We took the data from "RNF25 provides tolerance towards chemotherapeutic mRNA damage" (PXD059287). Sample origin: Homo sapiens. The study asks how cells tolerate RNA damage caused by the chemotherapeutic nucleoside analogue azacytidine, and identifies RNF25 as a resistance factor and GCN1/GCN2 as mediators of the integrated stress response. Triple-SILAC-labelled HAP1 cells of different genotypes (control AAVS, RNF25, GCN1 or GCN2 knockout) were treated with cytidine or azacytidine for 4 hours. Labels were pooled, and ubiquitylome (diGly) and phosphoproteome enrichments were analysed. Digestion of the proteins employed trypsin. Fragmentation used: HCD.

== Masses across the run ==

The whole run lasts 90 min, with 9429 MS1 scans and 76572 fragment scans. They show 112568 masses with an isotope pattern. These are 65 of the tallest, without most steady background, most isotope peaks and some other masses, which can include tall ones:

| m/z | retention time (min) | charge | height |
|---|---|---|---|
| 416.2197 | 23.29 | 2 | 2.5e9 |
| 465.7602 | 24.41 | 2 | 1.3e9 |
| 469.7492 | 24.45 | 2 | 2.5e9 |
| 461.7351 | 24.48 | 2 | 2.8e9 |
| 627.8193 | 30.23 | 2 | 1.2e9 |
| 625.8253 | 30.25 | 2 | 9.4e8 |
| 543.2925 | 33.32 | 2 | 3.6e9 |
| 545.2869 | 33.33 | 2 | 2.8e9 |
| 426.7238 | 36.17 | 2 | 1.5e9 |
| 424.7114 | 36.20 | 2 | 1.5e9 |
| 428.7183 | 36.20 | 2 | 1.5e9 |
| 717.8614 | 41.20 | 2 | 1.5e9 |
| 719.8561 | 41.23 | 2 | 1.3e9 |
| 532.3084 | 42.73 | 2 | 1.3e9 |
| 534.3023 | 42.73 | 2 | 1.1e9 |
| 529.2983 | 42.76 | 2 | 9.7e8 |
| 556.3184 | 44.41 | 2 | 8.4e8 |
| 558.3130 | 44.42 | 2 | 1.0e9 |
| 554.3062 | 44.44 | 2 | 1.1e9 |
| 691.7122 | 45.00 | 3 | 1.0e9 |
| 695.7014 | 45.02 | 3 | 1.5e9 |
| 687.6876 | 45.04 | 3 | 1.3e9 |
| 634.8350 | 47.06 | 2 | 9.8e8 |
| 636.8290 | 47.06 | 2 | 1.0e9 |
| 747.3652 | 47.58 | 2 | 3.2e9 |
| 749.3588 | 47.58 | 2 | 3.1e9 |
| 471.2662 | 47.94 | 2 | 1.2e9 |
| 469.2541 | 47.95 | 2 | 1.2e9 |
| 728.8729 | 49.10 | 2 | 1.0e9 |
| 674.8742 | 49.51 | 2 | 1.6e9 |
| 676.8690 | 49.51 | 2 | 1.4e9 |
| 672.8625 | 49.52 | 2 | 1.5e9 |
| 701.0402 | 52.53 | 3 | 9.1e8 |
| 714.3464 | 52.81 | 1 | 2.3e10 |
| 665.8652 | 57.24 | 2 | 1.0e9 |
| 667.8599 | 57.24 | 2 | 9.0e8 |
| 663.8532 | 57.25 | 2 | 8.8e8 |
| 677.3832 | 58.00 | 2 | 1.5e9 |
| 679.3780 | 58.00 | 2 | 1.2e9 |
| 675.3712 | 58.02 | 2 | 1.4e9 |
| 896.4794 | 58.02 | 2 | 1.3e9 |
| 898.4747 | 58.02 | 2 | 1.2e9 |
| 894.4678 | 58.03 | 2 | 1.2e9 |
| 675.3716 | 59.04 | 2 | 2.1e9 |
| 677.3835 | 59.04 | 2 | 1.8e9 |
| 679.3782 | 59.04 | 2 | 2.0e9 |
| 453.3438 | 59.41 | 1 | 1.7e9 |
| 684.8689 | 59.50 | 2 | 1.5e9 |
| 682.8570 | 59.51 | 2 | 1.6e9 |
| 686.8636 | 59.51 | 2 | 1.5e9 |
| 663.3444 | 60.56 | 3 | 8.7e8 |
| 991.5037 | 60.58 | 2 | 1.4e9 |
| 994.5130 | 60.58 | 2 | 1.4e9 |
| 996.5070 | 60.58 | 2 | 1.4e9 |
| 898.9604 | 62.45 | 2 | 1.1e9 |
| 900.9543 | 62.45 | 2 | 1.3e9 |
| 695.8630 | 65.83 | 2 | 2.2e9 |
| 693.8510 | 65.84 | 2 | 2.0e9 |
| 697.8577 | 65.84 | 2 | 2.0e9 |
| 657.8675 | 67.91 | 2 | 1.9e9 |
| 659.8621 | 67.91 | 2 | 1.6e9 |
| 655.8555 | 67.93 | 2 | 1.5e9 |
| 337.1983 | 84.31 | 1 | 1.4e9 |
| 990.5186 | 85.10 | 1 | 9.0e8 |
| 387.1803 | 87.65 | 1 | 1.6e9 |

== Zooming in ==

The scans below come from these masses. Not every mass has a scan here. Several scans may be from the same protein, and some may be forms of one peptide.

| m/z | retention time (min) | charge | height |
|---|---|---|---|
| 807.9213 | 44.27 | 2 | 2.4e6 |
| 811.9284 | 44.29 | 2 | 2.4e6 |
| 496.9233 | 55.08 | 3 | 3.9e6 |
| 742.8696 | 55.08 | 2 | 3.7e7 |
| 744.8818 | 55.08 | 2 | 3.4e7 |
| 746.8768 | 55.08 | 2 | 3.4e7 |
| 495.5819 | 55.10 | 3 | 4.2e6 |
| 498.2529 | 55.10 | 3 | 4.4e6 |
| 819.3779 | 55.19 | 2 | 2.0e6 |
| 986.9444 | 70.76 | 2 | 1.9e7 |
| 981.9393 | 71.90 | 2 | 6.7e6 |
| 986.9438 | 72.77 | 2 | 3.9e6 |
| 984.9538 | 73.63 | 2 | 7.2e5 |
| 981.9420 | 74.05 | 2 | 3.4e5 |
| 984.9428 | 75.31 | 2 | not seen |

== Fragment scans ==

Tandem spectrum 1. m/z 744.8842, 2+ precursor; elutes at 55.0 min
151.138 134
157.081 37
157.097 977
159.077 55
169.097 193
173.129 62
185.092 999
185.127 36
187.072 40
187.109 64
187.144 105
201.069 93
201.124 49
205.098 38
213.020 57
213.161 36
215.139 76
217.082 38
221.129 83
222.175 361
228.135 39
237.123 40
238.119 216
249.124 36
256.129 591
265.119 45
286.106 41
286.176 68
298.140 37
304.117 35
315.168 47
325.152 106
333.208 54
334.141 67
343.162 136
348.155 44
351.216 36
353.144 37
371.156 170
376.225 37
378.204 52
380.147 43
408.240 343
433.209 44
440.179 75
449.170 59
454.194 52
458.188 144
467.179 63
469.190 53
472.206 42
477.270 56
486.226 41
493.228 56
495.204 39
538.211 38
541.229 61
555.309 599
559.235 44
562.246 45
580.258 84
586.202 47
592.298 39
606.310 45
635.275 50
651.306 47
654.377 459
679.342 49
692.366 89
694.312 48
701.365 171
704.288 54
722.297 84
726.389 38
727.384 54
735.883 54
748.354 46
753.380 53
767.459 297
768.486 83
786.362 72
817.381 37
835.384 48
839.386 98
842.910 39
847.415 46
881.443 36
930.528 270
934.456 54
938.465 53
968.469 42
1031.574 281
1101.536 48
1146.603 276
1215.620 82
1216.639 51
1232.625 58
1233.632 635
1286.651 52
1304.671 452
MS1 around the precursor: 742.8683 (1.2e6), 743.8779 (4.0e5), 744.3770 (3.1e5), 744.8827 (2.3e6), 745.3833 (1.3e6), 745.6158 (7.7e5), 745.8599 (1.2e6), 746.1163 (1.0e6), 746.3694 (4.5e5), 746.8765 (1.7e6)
Rank 1: SPASDTYIVFGEAK(+4) (very high, 99%)
Source protein: Nascent polypeptide-associated complex subunit alpha (NACA, Q13765)
Marked peaks: 185.092 b2 | 157.097 a2 | 1233.632 y11 | 555.309 y5 | 256.129 b3 | 654.377 y6 | 1304.671 y12 | 222.175 y2 | 408.240 y4 | 767.459 y7 | 1031.574 y9 | 1146.603 y10 | 930.528 y8 | 238.119 b3-H2O | 169.097 int(PA) | 701.365 y13++ | 371.156 int(PASD) | 458.188 b5 | 343.162 b4 | 151.138 y1 | 325.152 b4-H2O | 692.366 y13-H2O++ | 722.297 b7 | 1215.620 y11-H2O | 440.179 b5-H2O | 334.141 int(FGE) | 467.179 int(SDTY) | 541.229 b6-H2O | 477.270 int(TYIV) | 493.228 int(DTYI) | 159.077 int(AS) | 934.456 b9 | 333.208 y3-H2O | 704.288 b7-H2O | 378.204 int(TYI) | 1286.651 y12-H2O | 835.384 b8 | 315.168 a4 | 265.119 int(TY) | 433.209 int(VFGE) | 559.235 b6 | 380.147 int(DTY) | 472.206 int(PASDT) | 286.106 int(SDT-H2O) | 237.123 int(TY-CO) | 187.072 int(GE) | 228.135 a3 | 217.082 int(DT) | 205.098 int(FG) | 817.381 b8-H2O | 376.225 int(YIV) | 213.161 int(IV) | 351.216 y3 | 304.117 int(SDT)

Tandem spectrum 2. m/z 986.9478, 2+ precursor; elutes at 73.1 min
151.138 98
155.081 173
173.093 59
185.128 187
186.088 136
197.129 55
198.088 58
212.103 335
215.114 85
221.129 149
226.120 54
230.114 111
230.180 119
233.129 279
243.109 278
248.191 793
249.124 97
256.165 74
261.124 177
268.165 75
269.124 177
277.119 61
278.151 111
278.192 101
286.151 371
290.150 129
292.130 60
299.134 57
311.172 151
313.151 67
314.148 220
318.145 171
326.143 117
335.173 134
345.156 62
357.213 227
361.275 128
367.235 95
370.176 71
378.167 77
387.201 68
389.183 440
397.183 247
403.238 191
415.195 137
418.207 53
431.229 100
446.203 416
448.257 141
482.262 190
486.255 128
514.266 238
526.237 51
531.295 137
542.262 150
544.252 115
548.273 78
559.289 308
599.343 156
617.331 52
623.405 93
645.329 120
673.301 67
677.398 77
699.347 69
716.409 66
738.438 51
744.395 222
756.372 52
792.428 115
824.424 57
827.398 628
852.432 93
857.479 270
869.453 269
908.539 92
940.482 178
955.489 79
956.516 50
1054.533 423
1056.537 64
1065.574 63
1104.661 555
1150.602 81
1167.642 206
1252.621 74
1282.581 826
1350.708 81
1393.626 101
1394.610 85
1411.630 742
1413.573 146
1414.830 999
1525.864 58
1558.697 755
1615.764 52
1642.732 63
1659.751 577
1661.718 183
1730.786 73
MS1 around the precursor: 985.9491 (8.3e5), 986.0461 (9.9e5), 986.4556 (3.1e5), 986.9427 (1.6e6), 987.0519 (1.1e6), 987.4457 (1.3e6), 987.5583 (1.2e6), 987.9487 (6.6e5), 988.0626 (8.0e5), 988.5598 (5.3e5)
Rank 1: GGAGATFEC[+125.0477]NIC[+125.0477]LETAR[+10.0083] (high, 90%)
Source protein: E3 ubiquitin-protein ligase RNF5 (RNF5, Q99942)
Marked peaks: 1282.581 y9 | 1558.697 y11 | 1411.630 y10 | 827.398 y6 | 1659.751 y12 | 1054.533 y8 | 286.151 a5 | 212.103 int(GAT-H2O) | 243.109 b4 | 397.183 b6-H2O | 357.213 y3 | 314.148 b5 | 185.128 y1 | 940.482 y7 | 599.343 y5 | 415.195 b6 | 186.088 b3 | 486.255 y4 | 544.252 b7-H2O | 230.114 int(GAT) | 1393.626 y10-H2O | 1394.610 y10-NH3 | 215.114 a4 | 378.167 int(TFE) | 256.165 y2 | 1730.786 y13 | 387.201 a6 | 673.301 b8-H2O | 1642.732 y12-NH3

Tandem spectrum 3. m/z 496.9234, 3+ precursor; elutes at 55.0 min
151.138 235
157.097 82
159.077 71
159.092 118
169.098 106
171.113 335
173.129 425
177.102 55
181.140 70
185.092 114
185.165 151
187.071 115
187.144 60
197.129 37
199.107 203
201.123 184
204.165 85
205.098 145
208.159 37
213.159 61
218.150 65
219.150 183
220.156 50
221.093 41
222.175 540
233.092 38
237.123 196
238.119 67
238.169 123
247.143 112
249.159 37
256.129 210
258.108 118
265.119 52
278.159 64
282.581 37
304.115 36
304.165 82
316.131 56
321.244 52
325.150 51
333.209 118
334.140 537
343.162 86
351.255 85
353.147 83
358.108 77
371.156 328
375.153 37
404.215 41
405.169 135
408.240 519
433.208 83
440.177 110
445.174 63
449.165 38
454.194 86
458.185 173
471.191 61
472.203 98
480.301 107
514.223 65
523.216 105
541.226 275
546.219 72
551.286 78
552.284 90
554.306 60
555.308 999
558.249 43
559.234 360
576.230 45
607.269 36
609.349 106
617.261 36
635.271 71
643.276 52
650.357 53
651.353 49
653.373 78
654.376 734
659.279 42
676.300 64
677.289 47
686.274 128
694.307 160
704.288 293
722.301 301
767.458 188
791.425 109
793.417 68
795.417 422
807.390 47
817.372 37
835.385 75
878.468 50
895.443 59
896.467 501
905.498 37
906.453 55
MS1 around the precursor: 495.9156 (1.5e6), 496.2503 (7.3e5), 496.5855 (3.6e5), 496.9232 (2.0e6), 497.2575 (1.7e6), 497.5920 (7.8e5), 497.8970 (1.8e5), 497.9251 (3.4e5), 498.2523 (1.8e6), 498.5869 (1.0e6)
The same neutral mass as scan 1, at another charge and at about the same time. Recurring here: that scan's b7, b8, y1, y2, y4, y5, y6 and y7.
Rank 1: SPASDTYIVFGEAK(+4) (very high, 99%)
Source protein: Nascent polypeptide-associated complex subunit alpha (NACA, Q13765)
Marked peaks: 555.308 y5 | 654.376 y6 | 222.175 y2 | 334.140 int(FGE) | 408.240 y4 | 559.234 b6 | 371.156 int(PASD) | 722.301 b7 | 704.288 b7-H2O | 541.226 b6-H2O | 151.138 y1 | 256.129 b3 | 237.123 int(TY-CO) | 767.458 y7 | 219.150 int(VF-CO) | 458.185 b5 | 694.307 a7 | 185.165 int(IV-CO) | 205.098 int(FG) | 258.108 int(GEA) | 333.209 y3-H2O | 187.071 int(GE) | 185.092 b2 | 247.143 int(VF) | 440.177 b5-H2O | 169.098 int(PA) | 472.203 int(PASDT) | 343.162 b4 | 204.165 y2-H2O | 433.208 int(VFGE) | 304.165 int(VFG) | 157.097 a2 | 835.385 b8 | 159.077 int(AS) | 635.271 int(PASDTY) | 238.119 b3-H2O | 278.159 y5++ | 213.159 int(IV) | 316.131 int(FGE-H2O) | 177.102 int(FG-CO) | 265.119 int(TY) | 325.150 b4-H2O | 220.156 int(VF-CO) M+1 | 807.390 a8 | 375.153 int(ASDT) | 817.372 b8-H2O | 304.115 int(SDT)

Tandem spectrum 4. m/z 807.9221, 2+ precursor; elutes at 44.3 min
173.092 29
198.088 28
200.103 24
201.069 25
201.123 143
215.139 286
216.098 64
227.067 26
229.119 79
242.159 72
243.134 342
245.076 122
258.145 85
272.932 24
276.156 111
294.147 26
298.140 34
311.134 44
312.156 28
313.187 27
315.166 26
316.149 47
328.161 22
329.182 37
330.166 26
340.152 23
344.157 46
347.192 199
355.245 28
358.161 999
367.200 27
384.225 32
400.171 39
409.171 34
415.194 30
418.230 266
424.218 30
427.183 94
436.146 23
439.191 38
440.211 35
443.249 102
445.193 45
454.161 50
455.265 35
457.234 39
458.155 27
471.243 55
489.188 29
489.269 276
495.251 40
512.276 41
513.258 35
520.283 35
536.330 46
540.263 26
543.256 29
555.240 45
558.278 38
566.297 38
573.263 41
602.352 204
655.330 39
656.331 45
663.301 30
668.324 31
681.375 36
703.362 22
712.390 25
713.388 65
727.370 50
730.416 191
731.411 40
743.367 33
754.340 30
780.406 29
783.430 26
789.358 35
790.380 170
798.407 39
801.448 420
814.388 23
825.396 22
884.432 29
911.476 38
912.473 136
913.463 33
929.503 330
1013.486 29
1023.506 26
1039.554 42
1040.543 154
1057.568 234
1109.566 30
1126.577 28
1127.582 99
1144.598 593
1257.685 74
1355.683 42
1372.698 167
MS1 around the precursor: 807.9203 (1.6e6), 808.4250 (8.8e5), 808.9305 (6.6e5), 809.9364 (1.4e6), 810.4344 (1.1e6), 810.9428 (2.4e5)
Rank 1: IEDLSQQAQLAAAEK (very high, 99%)
Source protein: Nascent polypeptide-associated complex subunit alpha (NACA, Q13765)
Marked peaks: 358.161 b3 | 1144.598 y11 | 801.448 y8 | 243.134 b2 | 929.503 y9 | 215.139 a2 | 489.269 y5 | 418.230 y4 | 1057.568 y10 | 602.352 y6 | 347.192 y3 | 730.416 y7 | 1372.698 y13 | 1040.543 y10-NH3 | 201.123 int(LS) | 912.473 y9-NH3 | 245.076 int(ED) | 276.156 y2 | 443.249 a4 | 1127.582 y11-NH3 | 258.145 y2-H2O | 229.119 int(DL) | 1257.685 y12 | 713.388 y7-NH3 | 216.098 int(SQ) | 471.243 b4 | 316.149 int(DLS) | 344.157 int(SQQ) | 445.193 int(EDLS) | 1039.554 y10-H2O | 1355.683 y13-NH3 | 558.278 b5 | 329.182 y3-H2O | 520.283 y10-H2O++ | 298.140 int(DLS-H2O) | 384.225 int(AQLA) | 668.324 b6-H2O | 415.194 int(SQQA) | 1013.486 b9 | 198.088 int(SQ-H2O) | 1126.577 b10 | 313.187 int(AQL) | 330.166 a3 | 227.067 int(ED-H2O) | 540.263 b5-H2O | 783.430 y8-H2O | 712.390 y7-H2O | 200.103 int(QA) | 814.388 b7 | 340.152 b3-H2O | 328.161 int(QQA)

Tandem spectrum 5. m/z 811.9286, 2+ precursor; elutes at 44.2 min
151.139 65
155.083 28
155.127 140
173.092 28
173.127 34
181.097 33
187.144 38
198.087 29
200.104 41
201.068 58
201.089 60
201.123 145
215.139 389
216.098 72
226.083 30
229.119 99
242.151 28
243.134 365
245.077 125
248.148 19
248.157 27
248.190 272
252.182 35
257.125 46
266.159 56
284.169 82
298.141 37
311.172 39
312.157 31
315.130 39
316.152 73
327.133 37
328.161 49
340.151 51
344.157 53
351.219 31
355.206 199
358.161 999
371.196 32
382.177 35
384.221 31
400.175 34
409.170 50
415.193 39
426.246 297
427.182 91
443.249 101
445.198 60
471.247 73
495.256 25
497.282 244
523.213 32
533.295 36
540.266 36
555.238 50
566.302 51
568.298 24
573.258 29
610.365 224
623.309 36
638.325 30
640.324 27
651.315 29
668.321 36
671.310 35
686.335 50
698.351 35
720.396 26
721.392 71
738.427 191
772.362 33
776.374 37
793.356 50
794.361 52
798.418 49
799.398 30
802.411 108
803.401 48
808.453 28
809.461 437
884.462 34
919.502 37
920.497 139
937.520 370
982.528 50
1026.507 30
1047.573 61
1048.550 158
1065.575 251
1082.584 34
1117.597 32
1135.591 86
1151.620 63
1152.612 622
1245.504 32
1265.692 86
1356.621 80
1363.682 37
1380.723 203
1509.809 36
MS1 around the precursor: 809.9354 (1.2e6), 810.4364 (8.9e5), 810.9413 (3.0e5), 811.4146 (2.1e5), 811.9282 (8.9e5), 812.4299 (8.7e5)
Relative to scan 4, this peptide measures about 8.01 Da heavier. Recurring here: that scan's b2, b3 and b4. Moved by the same mass: that scan's y2 to 284.169, y3 to 355.206, y4 to 426.246, y5 to 497.282, y6 to 610.365.
Rank 1: IEDLSQQAQLAAAEK(+8) (very high, 99%)
Source protein: Nascent polypeptide-associated complex subunit alpha (NACA, Q13765)
Marked peaks: 358.161 b3 | 1152.612 y11 | 809.461 y8 | 215.139 a2 | 937.520 y9 | 243.134 b2 | 426.246 y4 | 1065.575 y10 | 497.282 y5 | 610.365 y6 | 1380.723 y13 | 355.206 y3 | 738.427 y7 | 1048.550 y10-NH3 | 201.123 int(LS) | 155.127 y1 | 920.497 y9-NH3 | 245.077 int(ED) | 443.249 a4 | 229.119 int(DL) | 1135.591 y11-NH3 | 1265.692 y12 | 284.169 y2 | 316.152 int(DLS) | 471.247 b4 | 216.098 int(SQ) | 721.392 y7-NH3 | 1047.573 y10-H2O | 201.089 int(AE) | 266.159 y2-H2O | 344.157 int(SQQ) | 340.151 b3-H2O | 686.335 b6 | 328.161 int(QQA) | 257.125 int(QQ) | 200.104 int(QA) | 415.193 int(SQQA) | 1363.682 y13-NH3 | 919.502 y9-H2O | 298.141 int(DLS-H2O) | 533.295 y10++ | 540.266 b5-H2O | 668.321 b6-H2O | 173.127 int(LS-CO) | 198.087 int(SQ-H2O) | 242.151 int(QL) | 173.092 int(AE-CO) | 568.298 y11-NH3++

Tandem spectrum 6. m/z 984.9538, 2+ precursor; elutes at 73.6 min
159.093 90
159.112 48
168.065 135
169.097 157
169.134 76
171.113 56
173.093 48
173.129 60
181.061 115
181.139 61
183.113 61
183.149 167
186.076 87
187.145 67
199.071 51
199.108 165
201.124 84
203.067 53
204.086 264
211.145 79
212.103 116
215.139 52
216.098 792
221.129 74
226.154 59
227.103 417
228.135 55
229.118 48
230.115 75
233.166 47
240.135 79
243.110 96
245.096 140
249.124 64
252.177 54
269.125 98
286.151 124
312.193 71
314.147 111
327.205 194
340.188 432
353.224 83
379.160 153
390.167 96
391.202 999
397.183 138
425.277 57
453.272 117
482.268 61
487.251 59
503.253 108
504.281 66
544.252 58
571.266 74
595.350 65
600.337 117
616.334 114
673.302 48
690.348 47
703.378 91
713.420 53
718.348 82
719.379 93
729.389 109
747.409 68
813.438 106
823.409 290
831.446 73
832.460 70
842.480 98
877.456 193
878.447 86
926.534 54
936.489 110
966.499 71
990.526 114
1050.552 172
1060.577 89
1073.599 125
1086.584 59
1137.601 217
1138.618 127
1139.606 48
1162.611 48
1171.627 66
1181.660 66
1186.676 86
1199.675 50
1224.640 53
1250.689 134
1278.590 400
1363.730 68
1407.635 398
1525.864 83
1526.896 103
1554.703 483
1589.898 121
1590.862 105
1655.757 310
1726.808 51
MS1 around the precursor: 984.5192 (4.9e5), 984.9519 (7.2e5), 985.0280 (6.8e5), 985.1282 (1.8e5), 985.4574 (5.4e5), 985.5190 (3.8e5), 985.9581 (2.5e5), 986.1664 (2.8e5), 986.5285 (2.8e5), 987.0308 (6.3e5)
Against scan 2, this peptide measures about 3.99 Da lighter. The peaks in common include that scan's b4 and b5. Shifted by that mass: that scan's y1 to 181.139, y2 to 252.177, y3 to 353.224, y4 to 482.268, y5 to 595.350.
Rank 1: GGAGATFEC[+125.0477]NIC[+125.0477]LETAR[+6.0201] (high, 90%)
Source protein: E3 ubiquitin-protein ligase RNF5 (RNF5, Q99942)
Marked peaks: 1554.703 y11 | 1278.590 y9 | 1407.635 y10 | 1655.757 y12 | 823.409 y6 | 397.183 b6-H2O | 286.151 a5 | 212.103 int(GAT-H2O) | 314.147 b5 | 936.489 y7 | 243.110 b4 | 353.224 y3 | 230.115 int(GAT) | 595.350 y5 | 482.268 y4 | 181.139 y1 | 544.252 b7-H2O | 252.177 y2 | 673.302 b8-H2O

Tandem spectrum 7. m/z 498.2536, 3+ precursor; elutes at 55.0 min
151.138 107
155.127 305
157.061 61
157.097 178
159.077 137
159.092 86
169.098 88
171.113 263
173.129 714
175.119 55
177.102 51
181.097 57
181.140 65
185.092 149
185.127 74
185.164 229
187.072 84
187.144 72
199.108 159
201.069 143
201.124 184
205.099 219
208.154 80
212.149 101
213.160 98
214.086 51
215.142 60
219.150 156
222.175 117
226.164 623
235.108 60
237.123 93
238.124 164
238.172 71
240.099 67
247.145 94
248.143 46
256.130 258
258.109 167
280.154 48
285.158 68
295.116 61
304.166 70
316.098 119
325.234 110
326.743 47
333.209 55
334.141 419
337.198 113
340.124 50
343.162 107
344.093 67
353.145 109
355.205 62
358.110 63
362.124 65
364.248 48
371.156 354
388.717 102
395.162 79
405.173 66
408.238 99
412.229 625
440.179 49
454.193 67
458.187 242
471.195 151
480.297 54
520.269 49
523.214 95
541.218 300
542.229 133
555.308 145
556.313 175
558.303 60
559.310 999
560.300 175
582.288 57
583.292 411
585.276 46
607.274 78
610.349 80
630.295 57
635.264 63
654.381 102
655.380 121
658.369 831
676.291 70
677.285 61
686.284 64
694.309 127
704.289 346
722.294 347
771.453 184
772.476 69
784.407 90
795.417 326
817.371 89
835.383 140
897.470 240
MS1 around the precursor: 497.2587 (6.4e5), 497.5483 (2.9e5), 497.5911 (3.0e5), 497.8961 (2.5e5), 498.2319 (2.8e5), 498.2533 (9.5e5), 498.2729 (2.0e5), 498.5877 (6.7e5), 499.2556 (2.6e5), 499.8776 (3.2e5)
Relative to scan 1, this peptide measures about 3.99 Da heavier. Shared peaks include scan 1's b2, b3, b4, b5, b7 and b8. Shifted by that mass: scan 1's y1 to 155.127, y2 to 226.164, y3 to 355.205, y4 to 412.229, y6 to 658.369.
Rank 1: SPASDTYIVFGEAK(+8) (very high, 99%)
Source protein: Nascent polypeptide-associated complex subunit alpha (NACA, Q13765)
Marked peaks: 658.369 y6 | 412.229 y4 | 226.164 y2 | 334.141 int(FGE) | 371.156 int(PASD) | 722.294 b7 | 704.289 b7-H2O | 155.127 y1 | 541.218 b6-H2O | 256.130 b3 | 458.187 b5 | 771.453 y7 | 157.097 a2 | 258.109 int(GEA) | 185.092 b2 | 835.383 b8 | 694.309 a7 | 337.198 y3-H2O | 343.162 b4 | 817.371 b8-H2O | 208.154 y2-H2O | 304.166 int(VFG) | 240.099 int(GEA-H2O) | 635.264 int(PASDTY) | 355.205 y3 | 440.179 b5-H2O | 280.154 y5++

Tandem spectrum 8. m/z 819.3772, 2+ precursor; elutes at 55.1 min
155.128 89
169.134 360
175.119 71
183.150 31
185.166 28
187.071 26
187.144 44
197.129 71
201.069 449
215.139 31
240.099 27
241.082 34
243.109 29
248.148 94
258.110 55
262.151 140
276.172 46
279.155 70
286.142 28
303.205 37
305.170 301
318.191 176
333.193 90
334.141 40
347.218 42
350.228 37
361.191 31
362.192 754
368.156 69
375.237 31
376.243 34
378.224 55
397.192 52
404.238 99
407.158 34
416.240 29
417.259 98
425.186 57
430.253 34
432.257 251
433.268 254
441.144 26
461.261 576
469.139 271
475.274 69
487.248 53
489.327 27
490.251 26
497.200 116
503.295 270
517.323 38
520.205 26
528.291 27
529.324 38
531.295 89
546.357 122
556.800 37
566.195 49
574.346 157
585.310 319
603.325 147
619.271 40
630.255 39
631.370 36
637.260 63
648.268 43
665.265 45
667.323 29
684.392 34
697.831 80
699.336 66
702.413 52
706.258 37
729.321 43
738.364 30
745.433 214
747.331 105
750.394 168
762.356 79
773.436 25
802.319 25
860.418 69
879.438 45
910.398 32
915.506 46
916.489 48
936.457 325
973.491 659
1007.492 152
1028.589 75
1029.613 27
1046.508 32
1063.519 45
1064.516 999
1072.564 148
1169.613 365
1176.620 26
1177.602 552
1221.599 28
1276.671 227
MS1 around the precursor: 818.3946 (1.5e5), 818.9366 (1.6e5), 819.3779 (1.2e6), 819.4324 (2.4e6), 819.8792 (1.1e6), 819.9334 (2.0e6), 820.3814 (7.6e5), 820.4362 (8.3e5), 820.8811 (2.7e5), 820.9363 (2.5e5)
Rank 1: [-17.0265]-QEC[+125.0477]PVC[+125.0477]K[+114.0429]AGISR (high, 90%)
Source protein: E3 ubiquitin-protein ligase RNF5 (RNF5, Q99942)
Marked peaks: 973.491 y7 | 1169.613 y9 | 585.310 y9++ | 469.139 b3 | 503.295 y5 | 432.257 y4 | 745.433 y6 | 1072.564 y8 | 262.151 y2 | 175.119 y1 | 699.336 y10++ | 425.186 int(C[+125.0477]PV) | 487.248 y7++ | 566.195 b4 | 665.265 b5 | 241.082 b2 | 375.237 y3 | 738.364 int(PVC[+125.0477]K[+114.0429]A) | 667.323 int(PVC[+125.0477]K[+114.0429]) | 441.144 a3

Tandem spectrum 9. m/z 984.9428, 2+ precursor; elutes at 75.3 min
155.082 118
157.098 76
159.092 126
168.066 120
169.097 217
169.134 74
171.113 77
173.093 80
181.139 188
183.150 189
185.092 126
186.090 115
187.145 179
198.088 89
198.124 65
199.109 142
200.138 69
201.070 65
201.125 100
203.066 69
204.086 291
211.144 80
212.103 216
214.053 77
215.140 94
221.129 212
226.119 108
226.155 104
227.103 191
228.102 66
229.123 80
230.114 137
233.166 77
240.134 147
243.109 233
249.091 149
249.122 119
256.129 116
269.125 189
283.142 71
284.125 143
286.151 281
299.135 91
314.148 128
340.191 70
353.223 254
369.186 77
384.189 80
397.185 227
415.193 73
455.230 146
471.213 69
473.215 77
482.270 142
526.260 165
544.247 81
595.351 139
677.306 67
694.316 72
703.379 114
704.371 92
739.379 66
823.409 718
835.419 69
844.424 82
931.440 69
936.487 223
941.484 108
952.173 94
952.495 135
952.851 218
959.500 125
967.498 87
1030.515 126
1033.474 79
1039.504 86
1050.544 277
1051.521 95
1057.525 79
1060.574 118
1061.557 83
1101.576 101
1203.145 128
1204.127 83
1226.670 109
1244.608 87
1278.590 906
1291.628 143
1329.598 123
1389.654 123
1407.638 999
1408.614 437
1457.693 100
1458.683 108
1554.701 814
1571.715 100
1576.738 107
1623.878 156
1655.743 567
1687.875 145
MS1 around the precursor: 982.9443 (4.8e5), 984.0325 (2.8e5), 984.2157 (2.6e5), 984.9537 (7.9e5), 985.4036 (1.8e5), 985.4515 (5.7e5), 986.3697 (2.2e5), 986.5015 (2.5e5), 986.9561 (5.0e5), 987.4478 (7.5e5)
Same precursor as scan 6, but 2 min later. The peaks in common include scan 6's y4, y5, y6, y7, y9, y10, y11 and y12.
Rank 1: GGAGATFEC[+125.0477]NIC[+125.0477]LETAR[+6.0201] (high, 90%)
Source protein: E3 ubiquitin-protein ligase RNF5 (RNF5, Q99942)
Marked peaks: 1407.638 y10 | 1278.590 y9 | 1554.701 y11 | 823.409 y6 | 1655.743 y12 | 286.151 a5 | 1050.544 y8 | 353.223 y3 | 243.109 b4 | 397.185 b6-H2O | 936.487 y7 | 212.103 int(GAT-H2O) | 181.139 y1 | 455.230 int(IC[+125.0477]L) | 482.270 y4 | 595.351 y5 | 230.114 int(GAT) | 314.148 b5 | 186.090 b3 | 544.247 b7-H2O | 415.193 b6

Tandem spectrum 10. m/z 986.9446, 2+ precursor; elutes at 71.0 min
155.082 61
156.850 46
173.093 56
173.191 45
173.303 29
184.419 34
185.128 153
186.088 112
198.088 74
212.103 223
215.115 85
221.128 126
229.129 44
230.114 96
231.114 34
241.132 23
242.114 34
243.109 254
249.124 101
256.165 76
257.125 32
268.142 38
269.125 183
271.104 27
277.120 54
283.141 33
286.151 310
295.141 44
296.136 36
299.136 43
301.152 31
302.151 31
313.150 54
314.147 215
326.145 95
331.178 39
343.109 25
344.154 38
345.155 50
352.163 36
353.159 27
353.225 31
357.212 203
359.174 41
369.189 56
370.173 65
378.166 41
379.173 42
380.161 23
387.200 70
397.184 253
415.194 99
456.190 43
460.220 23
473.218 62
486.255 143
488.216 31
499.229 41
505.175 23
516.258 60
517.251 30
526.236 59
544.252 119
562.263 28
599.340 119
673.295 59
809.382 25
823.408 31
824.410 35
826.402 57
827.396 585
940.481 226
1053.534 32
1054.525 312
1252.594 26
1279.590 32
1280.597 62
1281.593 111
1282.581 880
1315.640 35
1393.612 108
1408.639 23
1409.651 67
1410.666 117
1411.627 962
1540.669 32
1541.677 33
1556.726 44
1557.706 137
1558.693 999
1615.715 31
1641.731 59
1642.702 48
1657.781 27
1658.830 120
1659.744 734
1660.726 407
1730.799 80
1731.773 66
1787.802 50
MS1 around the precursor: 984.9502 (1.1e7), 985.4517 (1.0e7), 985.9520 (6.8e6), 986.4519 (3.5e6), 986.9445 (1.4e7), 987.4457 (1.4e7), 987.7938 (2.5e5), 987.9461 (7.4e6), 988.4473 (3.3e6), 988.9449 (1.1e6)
The same precursor as scan 2, but 2 min earlier. Shared peaks include that scan's y5, y6, y7, y8, y9, y10, y11 and y12.
Rank 1: GGAGATFEC[+125.0477]NIC[+125.0477]LETAR[+10.0083] (high, 90%)
Source protein: E3 ubiquitin-protein ligase RNF5 (RNF5, Q99942)
Marked peaks: 1558.693 y11 | 1411.627 y10 | 1282.581 y9 | 1659.744 y12 | 827.396 y6 | 1054.525 y8 | 286.151 a5 | 243.109 b4 | 397.184 b6-H2O | 940.481 y7 | 212.103 int(GAT-H2O) | 314.147 b5 | 357.212 y3 | 185.128 y1 | 486.255 y4 | 221.128 int(TF-CO) | 599.340 y5 | 544.252 b7-H2O | 186.088 b3 | 1393.612 y10-H2O | 249.124 int(TF) | 415.194 b6 | 230.114 int(GAT) | 215.115 a4 | 256.165 y2 | 387.200 a6 | 155.082 int(AT-H2O) | 673.295 b8-H2O | 1641.731 y12-H2O | 173.093 int(AT) | 277.120 int(FE) | 1787.802 y14 | 1642.702 y12-NH3 | 456.190 int(C[+125.0477]NI) | 378.166 int(TFE) | 296.136 b5-H2O | 231.114 int(TF-H2O) | 1541.677 y11-NH3 | 257.125 int(GAGA) | 301.152 int(AGAT) | 562.263 b7 | 809.382 y6-H2O | 343.109 int(C[+125.0477]N) | 505.175 int(FEC[+125.0477])

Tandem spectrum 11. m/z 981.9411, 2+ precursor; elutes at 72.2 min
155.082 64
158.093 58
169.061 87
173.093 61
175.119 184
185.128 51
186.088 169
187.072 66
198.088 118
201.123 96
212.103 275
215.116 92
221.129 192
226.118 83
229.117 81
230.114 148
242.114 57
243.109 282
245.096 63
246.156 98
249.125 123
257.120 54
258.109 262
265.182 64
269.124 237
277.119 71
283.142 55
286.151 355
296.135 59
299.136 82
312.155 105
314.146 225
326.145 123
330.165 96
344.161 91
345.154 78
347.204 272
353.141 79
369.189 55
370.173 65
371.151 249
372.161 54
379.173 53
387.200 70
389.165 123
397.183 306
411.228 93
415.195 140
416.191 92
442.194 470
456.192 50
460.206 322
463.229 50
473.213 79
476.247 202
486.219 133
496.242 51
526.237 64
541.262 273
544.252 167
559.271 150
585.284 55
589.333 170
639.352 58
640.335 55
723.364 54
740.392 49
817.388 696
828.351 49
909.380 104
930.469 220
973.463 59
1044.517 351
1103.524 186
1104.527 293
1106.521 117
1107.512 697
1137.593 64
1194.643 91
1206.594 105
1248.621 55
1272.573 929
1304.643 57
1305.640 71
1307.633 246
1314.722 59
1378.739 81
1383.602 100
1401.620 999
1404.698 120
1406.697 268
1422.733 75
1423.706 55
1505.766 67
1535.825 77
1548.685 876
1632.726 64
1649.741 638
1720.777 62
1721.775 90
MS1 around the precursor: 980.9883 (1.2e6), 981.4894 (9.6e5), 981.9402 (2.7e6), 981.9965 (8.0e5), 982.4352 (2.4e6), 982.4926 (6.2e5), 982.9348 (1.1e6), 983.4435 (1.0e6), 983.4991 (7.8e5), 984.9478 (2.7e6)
Relative to scan 9, this peptide measures about 6.00 Da lighter. Shared peaks include scan 9's b3, b4, b5 and b6. Shifted by that mass: that scan's y5 to 589.333, y6 to 817.388, y7 to 930.469, y8 to 1044.517, y9 to 1272.573.
Rank 1: GGAGATFEC[+125.0477]NIC[+125.0477]LETAR (high, 90%)
Source protein: E3 ubiquitin-protein ligase RNF5 (RNF5, Q99942)
Marked peaks: 1401.620 y10 | 1272.573 y9 | 1548.685 y11 | 817.388 y6 | 1649.741 y12 | 286.151 a5 | 1044.517 y8 | 397.183 b6-H2O | 243.109 b4 | 212.103 int(GAT-H2O) | 347.204 y3 | 314.146 b5 | 930.469 y7 | 476.247 y4 | 221.129 int(TF-CO) | 175.119 y1 | 589.333 y5 | 186.088 b3 | 544.252 b7-H2O | 230.114 int(GAT) | 415.195 b6 | 249.125 int(TF) | 1383.602 y10-H2O | 246.156 y2 | 215.116 a4 | 1721.775 y13 M+1 | 277.119 int(FE) | 387.200 a6 | 155.082 int(AT-H2O) | 1720.777 y13 | 173.093 int(AT) | 296.135 b5-H2O | 158.093 a3 | 456.192 int(C[+125.0477]NI)

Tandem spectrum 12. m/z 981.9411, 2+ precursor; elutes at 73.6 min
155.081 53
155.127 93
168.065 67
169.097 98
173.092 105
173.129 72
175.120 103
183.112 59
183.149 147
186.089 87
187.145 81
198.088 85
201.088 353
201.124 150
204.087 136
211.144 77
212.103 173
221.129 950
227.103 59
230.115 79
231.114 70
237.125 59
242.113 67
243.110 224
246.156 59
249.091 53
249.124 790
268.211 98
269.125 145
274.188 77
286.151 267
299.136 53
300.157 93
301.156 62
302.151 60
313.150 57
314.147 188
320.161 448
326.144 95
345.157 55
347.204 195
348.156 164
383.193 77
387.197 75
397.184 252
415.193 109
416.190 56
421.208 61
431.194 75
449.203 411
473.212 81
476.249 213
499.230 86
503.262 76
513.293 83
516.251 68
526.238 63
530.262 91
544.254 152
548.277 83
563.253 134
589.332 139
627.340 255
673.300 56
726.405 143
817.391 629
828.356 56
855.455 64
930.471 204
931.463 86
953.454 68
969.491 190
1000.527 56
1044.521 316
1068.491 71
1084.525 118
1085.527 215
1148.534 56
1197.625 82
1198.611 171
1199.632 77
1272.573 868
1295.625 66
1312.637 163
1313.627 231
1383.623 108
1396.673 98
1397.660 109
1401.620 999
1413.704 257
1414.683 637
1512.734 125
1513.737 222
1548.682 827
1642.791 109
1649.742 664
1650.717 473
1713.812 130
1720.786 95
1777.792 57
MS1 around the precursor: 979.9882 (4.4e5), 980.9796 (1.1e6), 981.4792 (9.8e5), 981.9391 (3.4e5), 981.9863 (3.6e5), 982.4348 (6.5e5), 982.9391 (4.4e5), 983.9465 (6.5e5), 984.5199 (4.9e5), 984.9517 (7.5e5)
The same precursor as scan 11. Shared peaks include that scan's y6, y7, y8, y9, y10, y11, y12 and y13.
Rank 1: GGAGATFEC[+125.0477]NIC[+125.0477]LETAR (high, 90%)
Source protein: E3 ubiquitin-protein ligase RNF5 (RNF5, Q99942)
Marked peaks: 1401.620 y10 | 1272.573 y9 | 1548.682 y11 | 1649.742 y12 | 817.391 y6 | 320.161 int(ATF) | 449.203 int(ATFE) | 1044.521 y8 | 286.151 a5 | 397.184 b6-H2O | 243.110 b4 | 476.249 y4 | 930.471 y7 | 347.204 y3 | 314.147 b5 | 212.103 int(GAT-H2O) | 544.254 b7-H2O | 589.332 y5 | 415.193 b6 | 1383.623 y10-H2O | 175.120 y1 | 1720.786 y13 | 186.089 b3 | 230.115 int(GAT) | 387.197 a6 | 302.151 int(ATF-H2O) | 246.156 y2 | 1777.792 y14 | 673.300 b8-H2O

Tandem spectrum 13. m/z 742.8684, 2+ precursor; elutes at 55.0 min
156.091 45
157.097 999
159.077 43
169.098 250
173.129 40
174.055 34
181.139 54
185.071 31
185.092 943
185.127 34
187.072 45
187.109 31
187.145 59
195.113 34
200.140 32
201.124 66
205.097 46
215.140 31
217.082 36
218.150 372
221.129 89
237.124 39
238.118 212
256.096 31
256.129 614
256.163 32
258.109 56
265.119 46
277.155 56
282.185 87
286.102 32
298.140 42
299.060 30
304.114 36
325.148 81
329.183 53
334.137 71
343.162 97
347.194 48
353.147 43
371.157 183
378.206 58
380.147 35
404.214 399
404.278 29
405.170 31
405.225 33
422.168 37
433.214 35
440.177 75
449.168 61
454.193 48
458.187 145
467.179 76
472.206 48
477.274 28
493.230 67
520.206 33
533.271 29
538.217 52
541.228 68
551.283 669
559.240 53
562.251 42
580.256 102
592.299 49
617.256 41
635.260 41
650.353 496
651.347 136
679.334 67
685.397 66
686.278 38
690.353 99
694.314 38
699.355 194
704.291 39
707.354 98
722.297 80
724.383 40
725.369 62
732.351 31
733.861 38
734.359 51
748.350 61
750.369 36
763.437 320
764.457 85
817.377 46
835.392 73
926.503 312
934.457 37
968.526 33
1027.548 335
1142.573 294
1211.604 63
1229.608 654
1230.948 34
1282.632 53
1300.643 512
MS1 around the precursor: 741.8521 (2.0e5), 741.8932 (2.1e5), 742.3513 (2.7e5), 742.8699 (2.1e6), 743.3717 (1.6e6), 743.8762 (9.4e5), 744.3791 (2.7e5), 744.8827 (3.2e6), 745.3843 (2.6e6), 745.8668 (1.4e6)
Compared with scan 3, this peptide measures about 4.03 Da lighter. The peaks in common include scan 3's b2, b3, b4, b5, b6, b7 and b8. Moved by the same mass: that scan's y2 to 218.150, y4 to 404.214, y5 to 551.283, y6 to 650.353, y7 to 763.437.
Rank 1: SPASDTYIVFGEAK (very high, 99%)
Source protein: Nascent polypeptide-associated complex subunit alpha (NACA, Q13765)
Marked peaks: 157.097 a2 | 185.092 b2 | 551.283 y5 | 1229.608 y11 | 256.129 b3 | 1300.643 y12 | 650.353 y6 | 404.214 y4 | 218.150 y2 | 1027.548 y9 | 763.437 y7 | 926.503 y8 | 1142.573 y10 | 169.098 int(PA) | 238.118 b3-H2O | 699.355 y13++ | 371.157 int(PASD) | 458.187 b5 | 690.353 y13-H2O++ | 343.162 b4 | 325.148 b4-H2O | 722.297 b7 | 467.179 int(SDTY) | 440.177 b5-H2O | 835.392 b8 | 541.228 b6-H2O | 493.230 int(DTYI) | 201.124 y2-NH3 | 1211.604 y11-H2O | 378.206 int(TYI) | 277.155 int(YI) | 258.109 int(GEA) | 329.183 y3-H2O | 1282.632 y12-H2O | 559.240 b6 | 734.359 prec-NH3++ | 347.194 y3 | 472.206 int(PASDT) | 265.119 int(TY) | 205.097 int(FG) | 817.377 b8-H2O | 187.072 int(GE) | 159.077 int(AS) | 704.291 b7-H2O | 237.124 int(TY-CO) | 733.861 prec-H2O++ | 934.457 b9 | 217.082 int(DT) | 304.114 int(SDT) | 380.147 int(DTY) | 286.102 int(SDT-H2O) | 200.140 y2-H2O | 533.271 y5-H2O | 477.274 int(TYIV)

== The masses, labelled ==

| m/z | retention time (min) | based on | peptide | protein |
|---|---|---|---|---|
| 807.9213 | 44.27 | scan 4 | IEDLSQQAQLAAAEK | NACA |
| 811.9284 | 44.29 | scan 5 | IEDLSQQAQLAAAEK(+8) | NACA |
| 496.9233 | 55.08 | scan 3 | SPASDTYIVFGEAK(+4) | NACA |
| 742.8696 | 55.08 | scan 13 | SPASDTYIVFGEAK | NACA |
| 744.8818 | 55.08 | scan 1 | SPASDTYIVFGEAK(+4) | NACA |
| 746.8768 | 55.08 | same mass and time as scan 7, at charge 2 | SPASDTYIVFGEAK(+8) | NACA |
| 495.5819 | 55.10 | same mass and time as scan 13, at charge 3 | SPASDTYIVFGEAK | NACA |
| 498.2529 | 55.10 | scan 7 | SPASDTYIVFGEAK(+8) | NACA |
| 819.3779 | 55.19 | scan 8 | [-17.0265]-QEC[+125.0477]PVC[+125.0477]K[+114.0429]AGISR | RNF5 |
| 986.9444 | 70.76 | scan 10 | GGAGATFEC[+125.0477]NIC[+125.0477]LETAR[+10.0083] | RNF5 |
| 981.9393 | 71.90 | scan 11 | GGAGATFEC[+125.0477]NIC[+125.0477]LETAR | RNF5 |
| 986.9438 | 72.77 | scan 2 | GGAGATFEC[+125.0477]NIC[+125.0477]LETAR[+10.0083] | RNF5 |
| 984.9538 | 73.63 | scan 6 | GGAGATFEC[+125.0477]NIC[+125.0477]LETAR[+6.0201] | RNF5 |
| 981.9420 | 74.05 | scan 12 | GGAGATFEC[+125.0477]NIC[+125.0477]LETAR | RNF5 |
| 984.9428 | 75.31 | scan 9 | GGAGATFEC[+125.0477]NIC[+125.0477]LETAR[+6.0201] | RNF5 |

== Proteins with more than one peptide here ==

- Scans 1, 3, 4, 5, 7 and 13: 2 peptides of Nascent polypeptide-associated complex subunit alpha (NACA, Q13765). These scans cover residues 114-142 of its 215 residues.
- Scans 2, 6, 8, 9, 10, 11 and 12: 2 peptides of E3 ubiquitin-protein ligase RNF5 (RNF5, Q99942). These scans cover residues 19-35 and 62-73 of its 180 residues.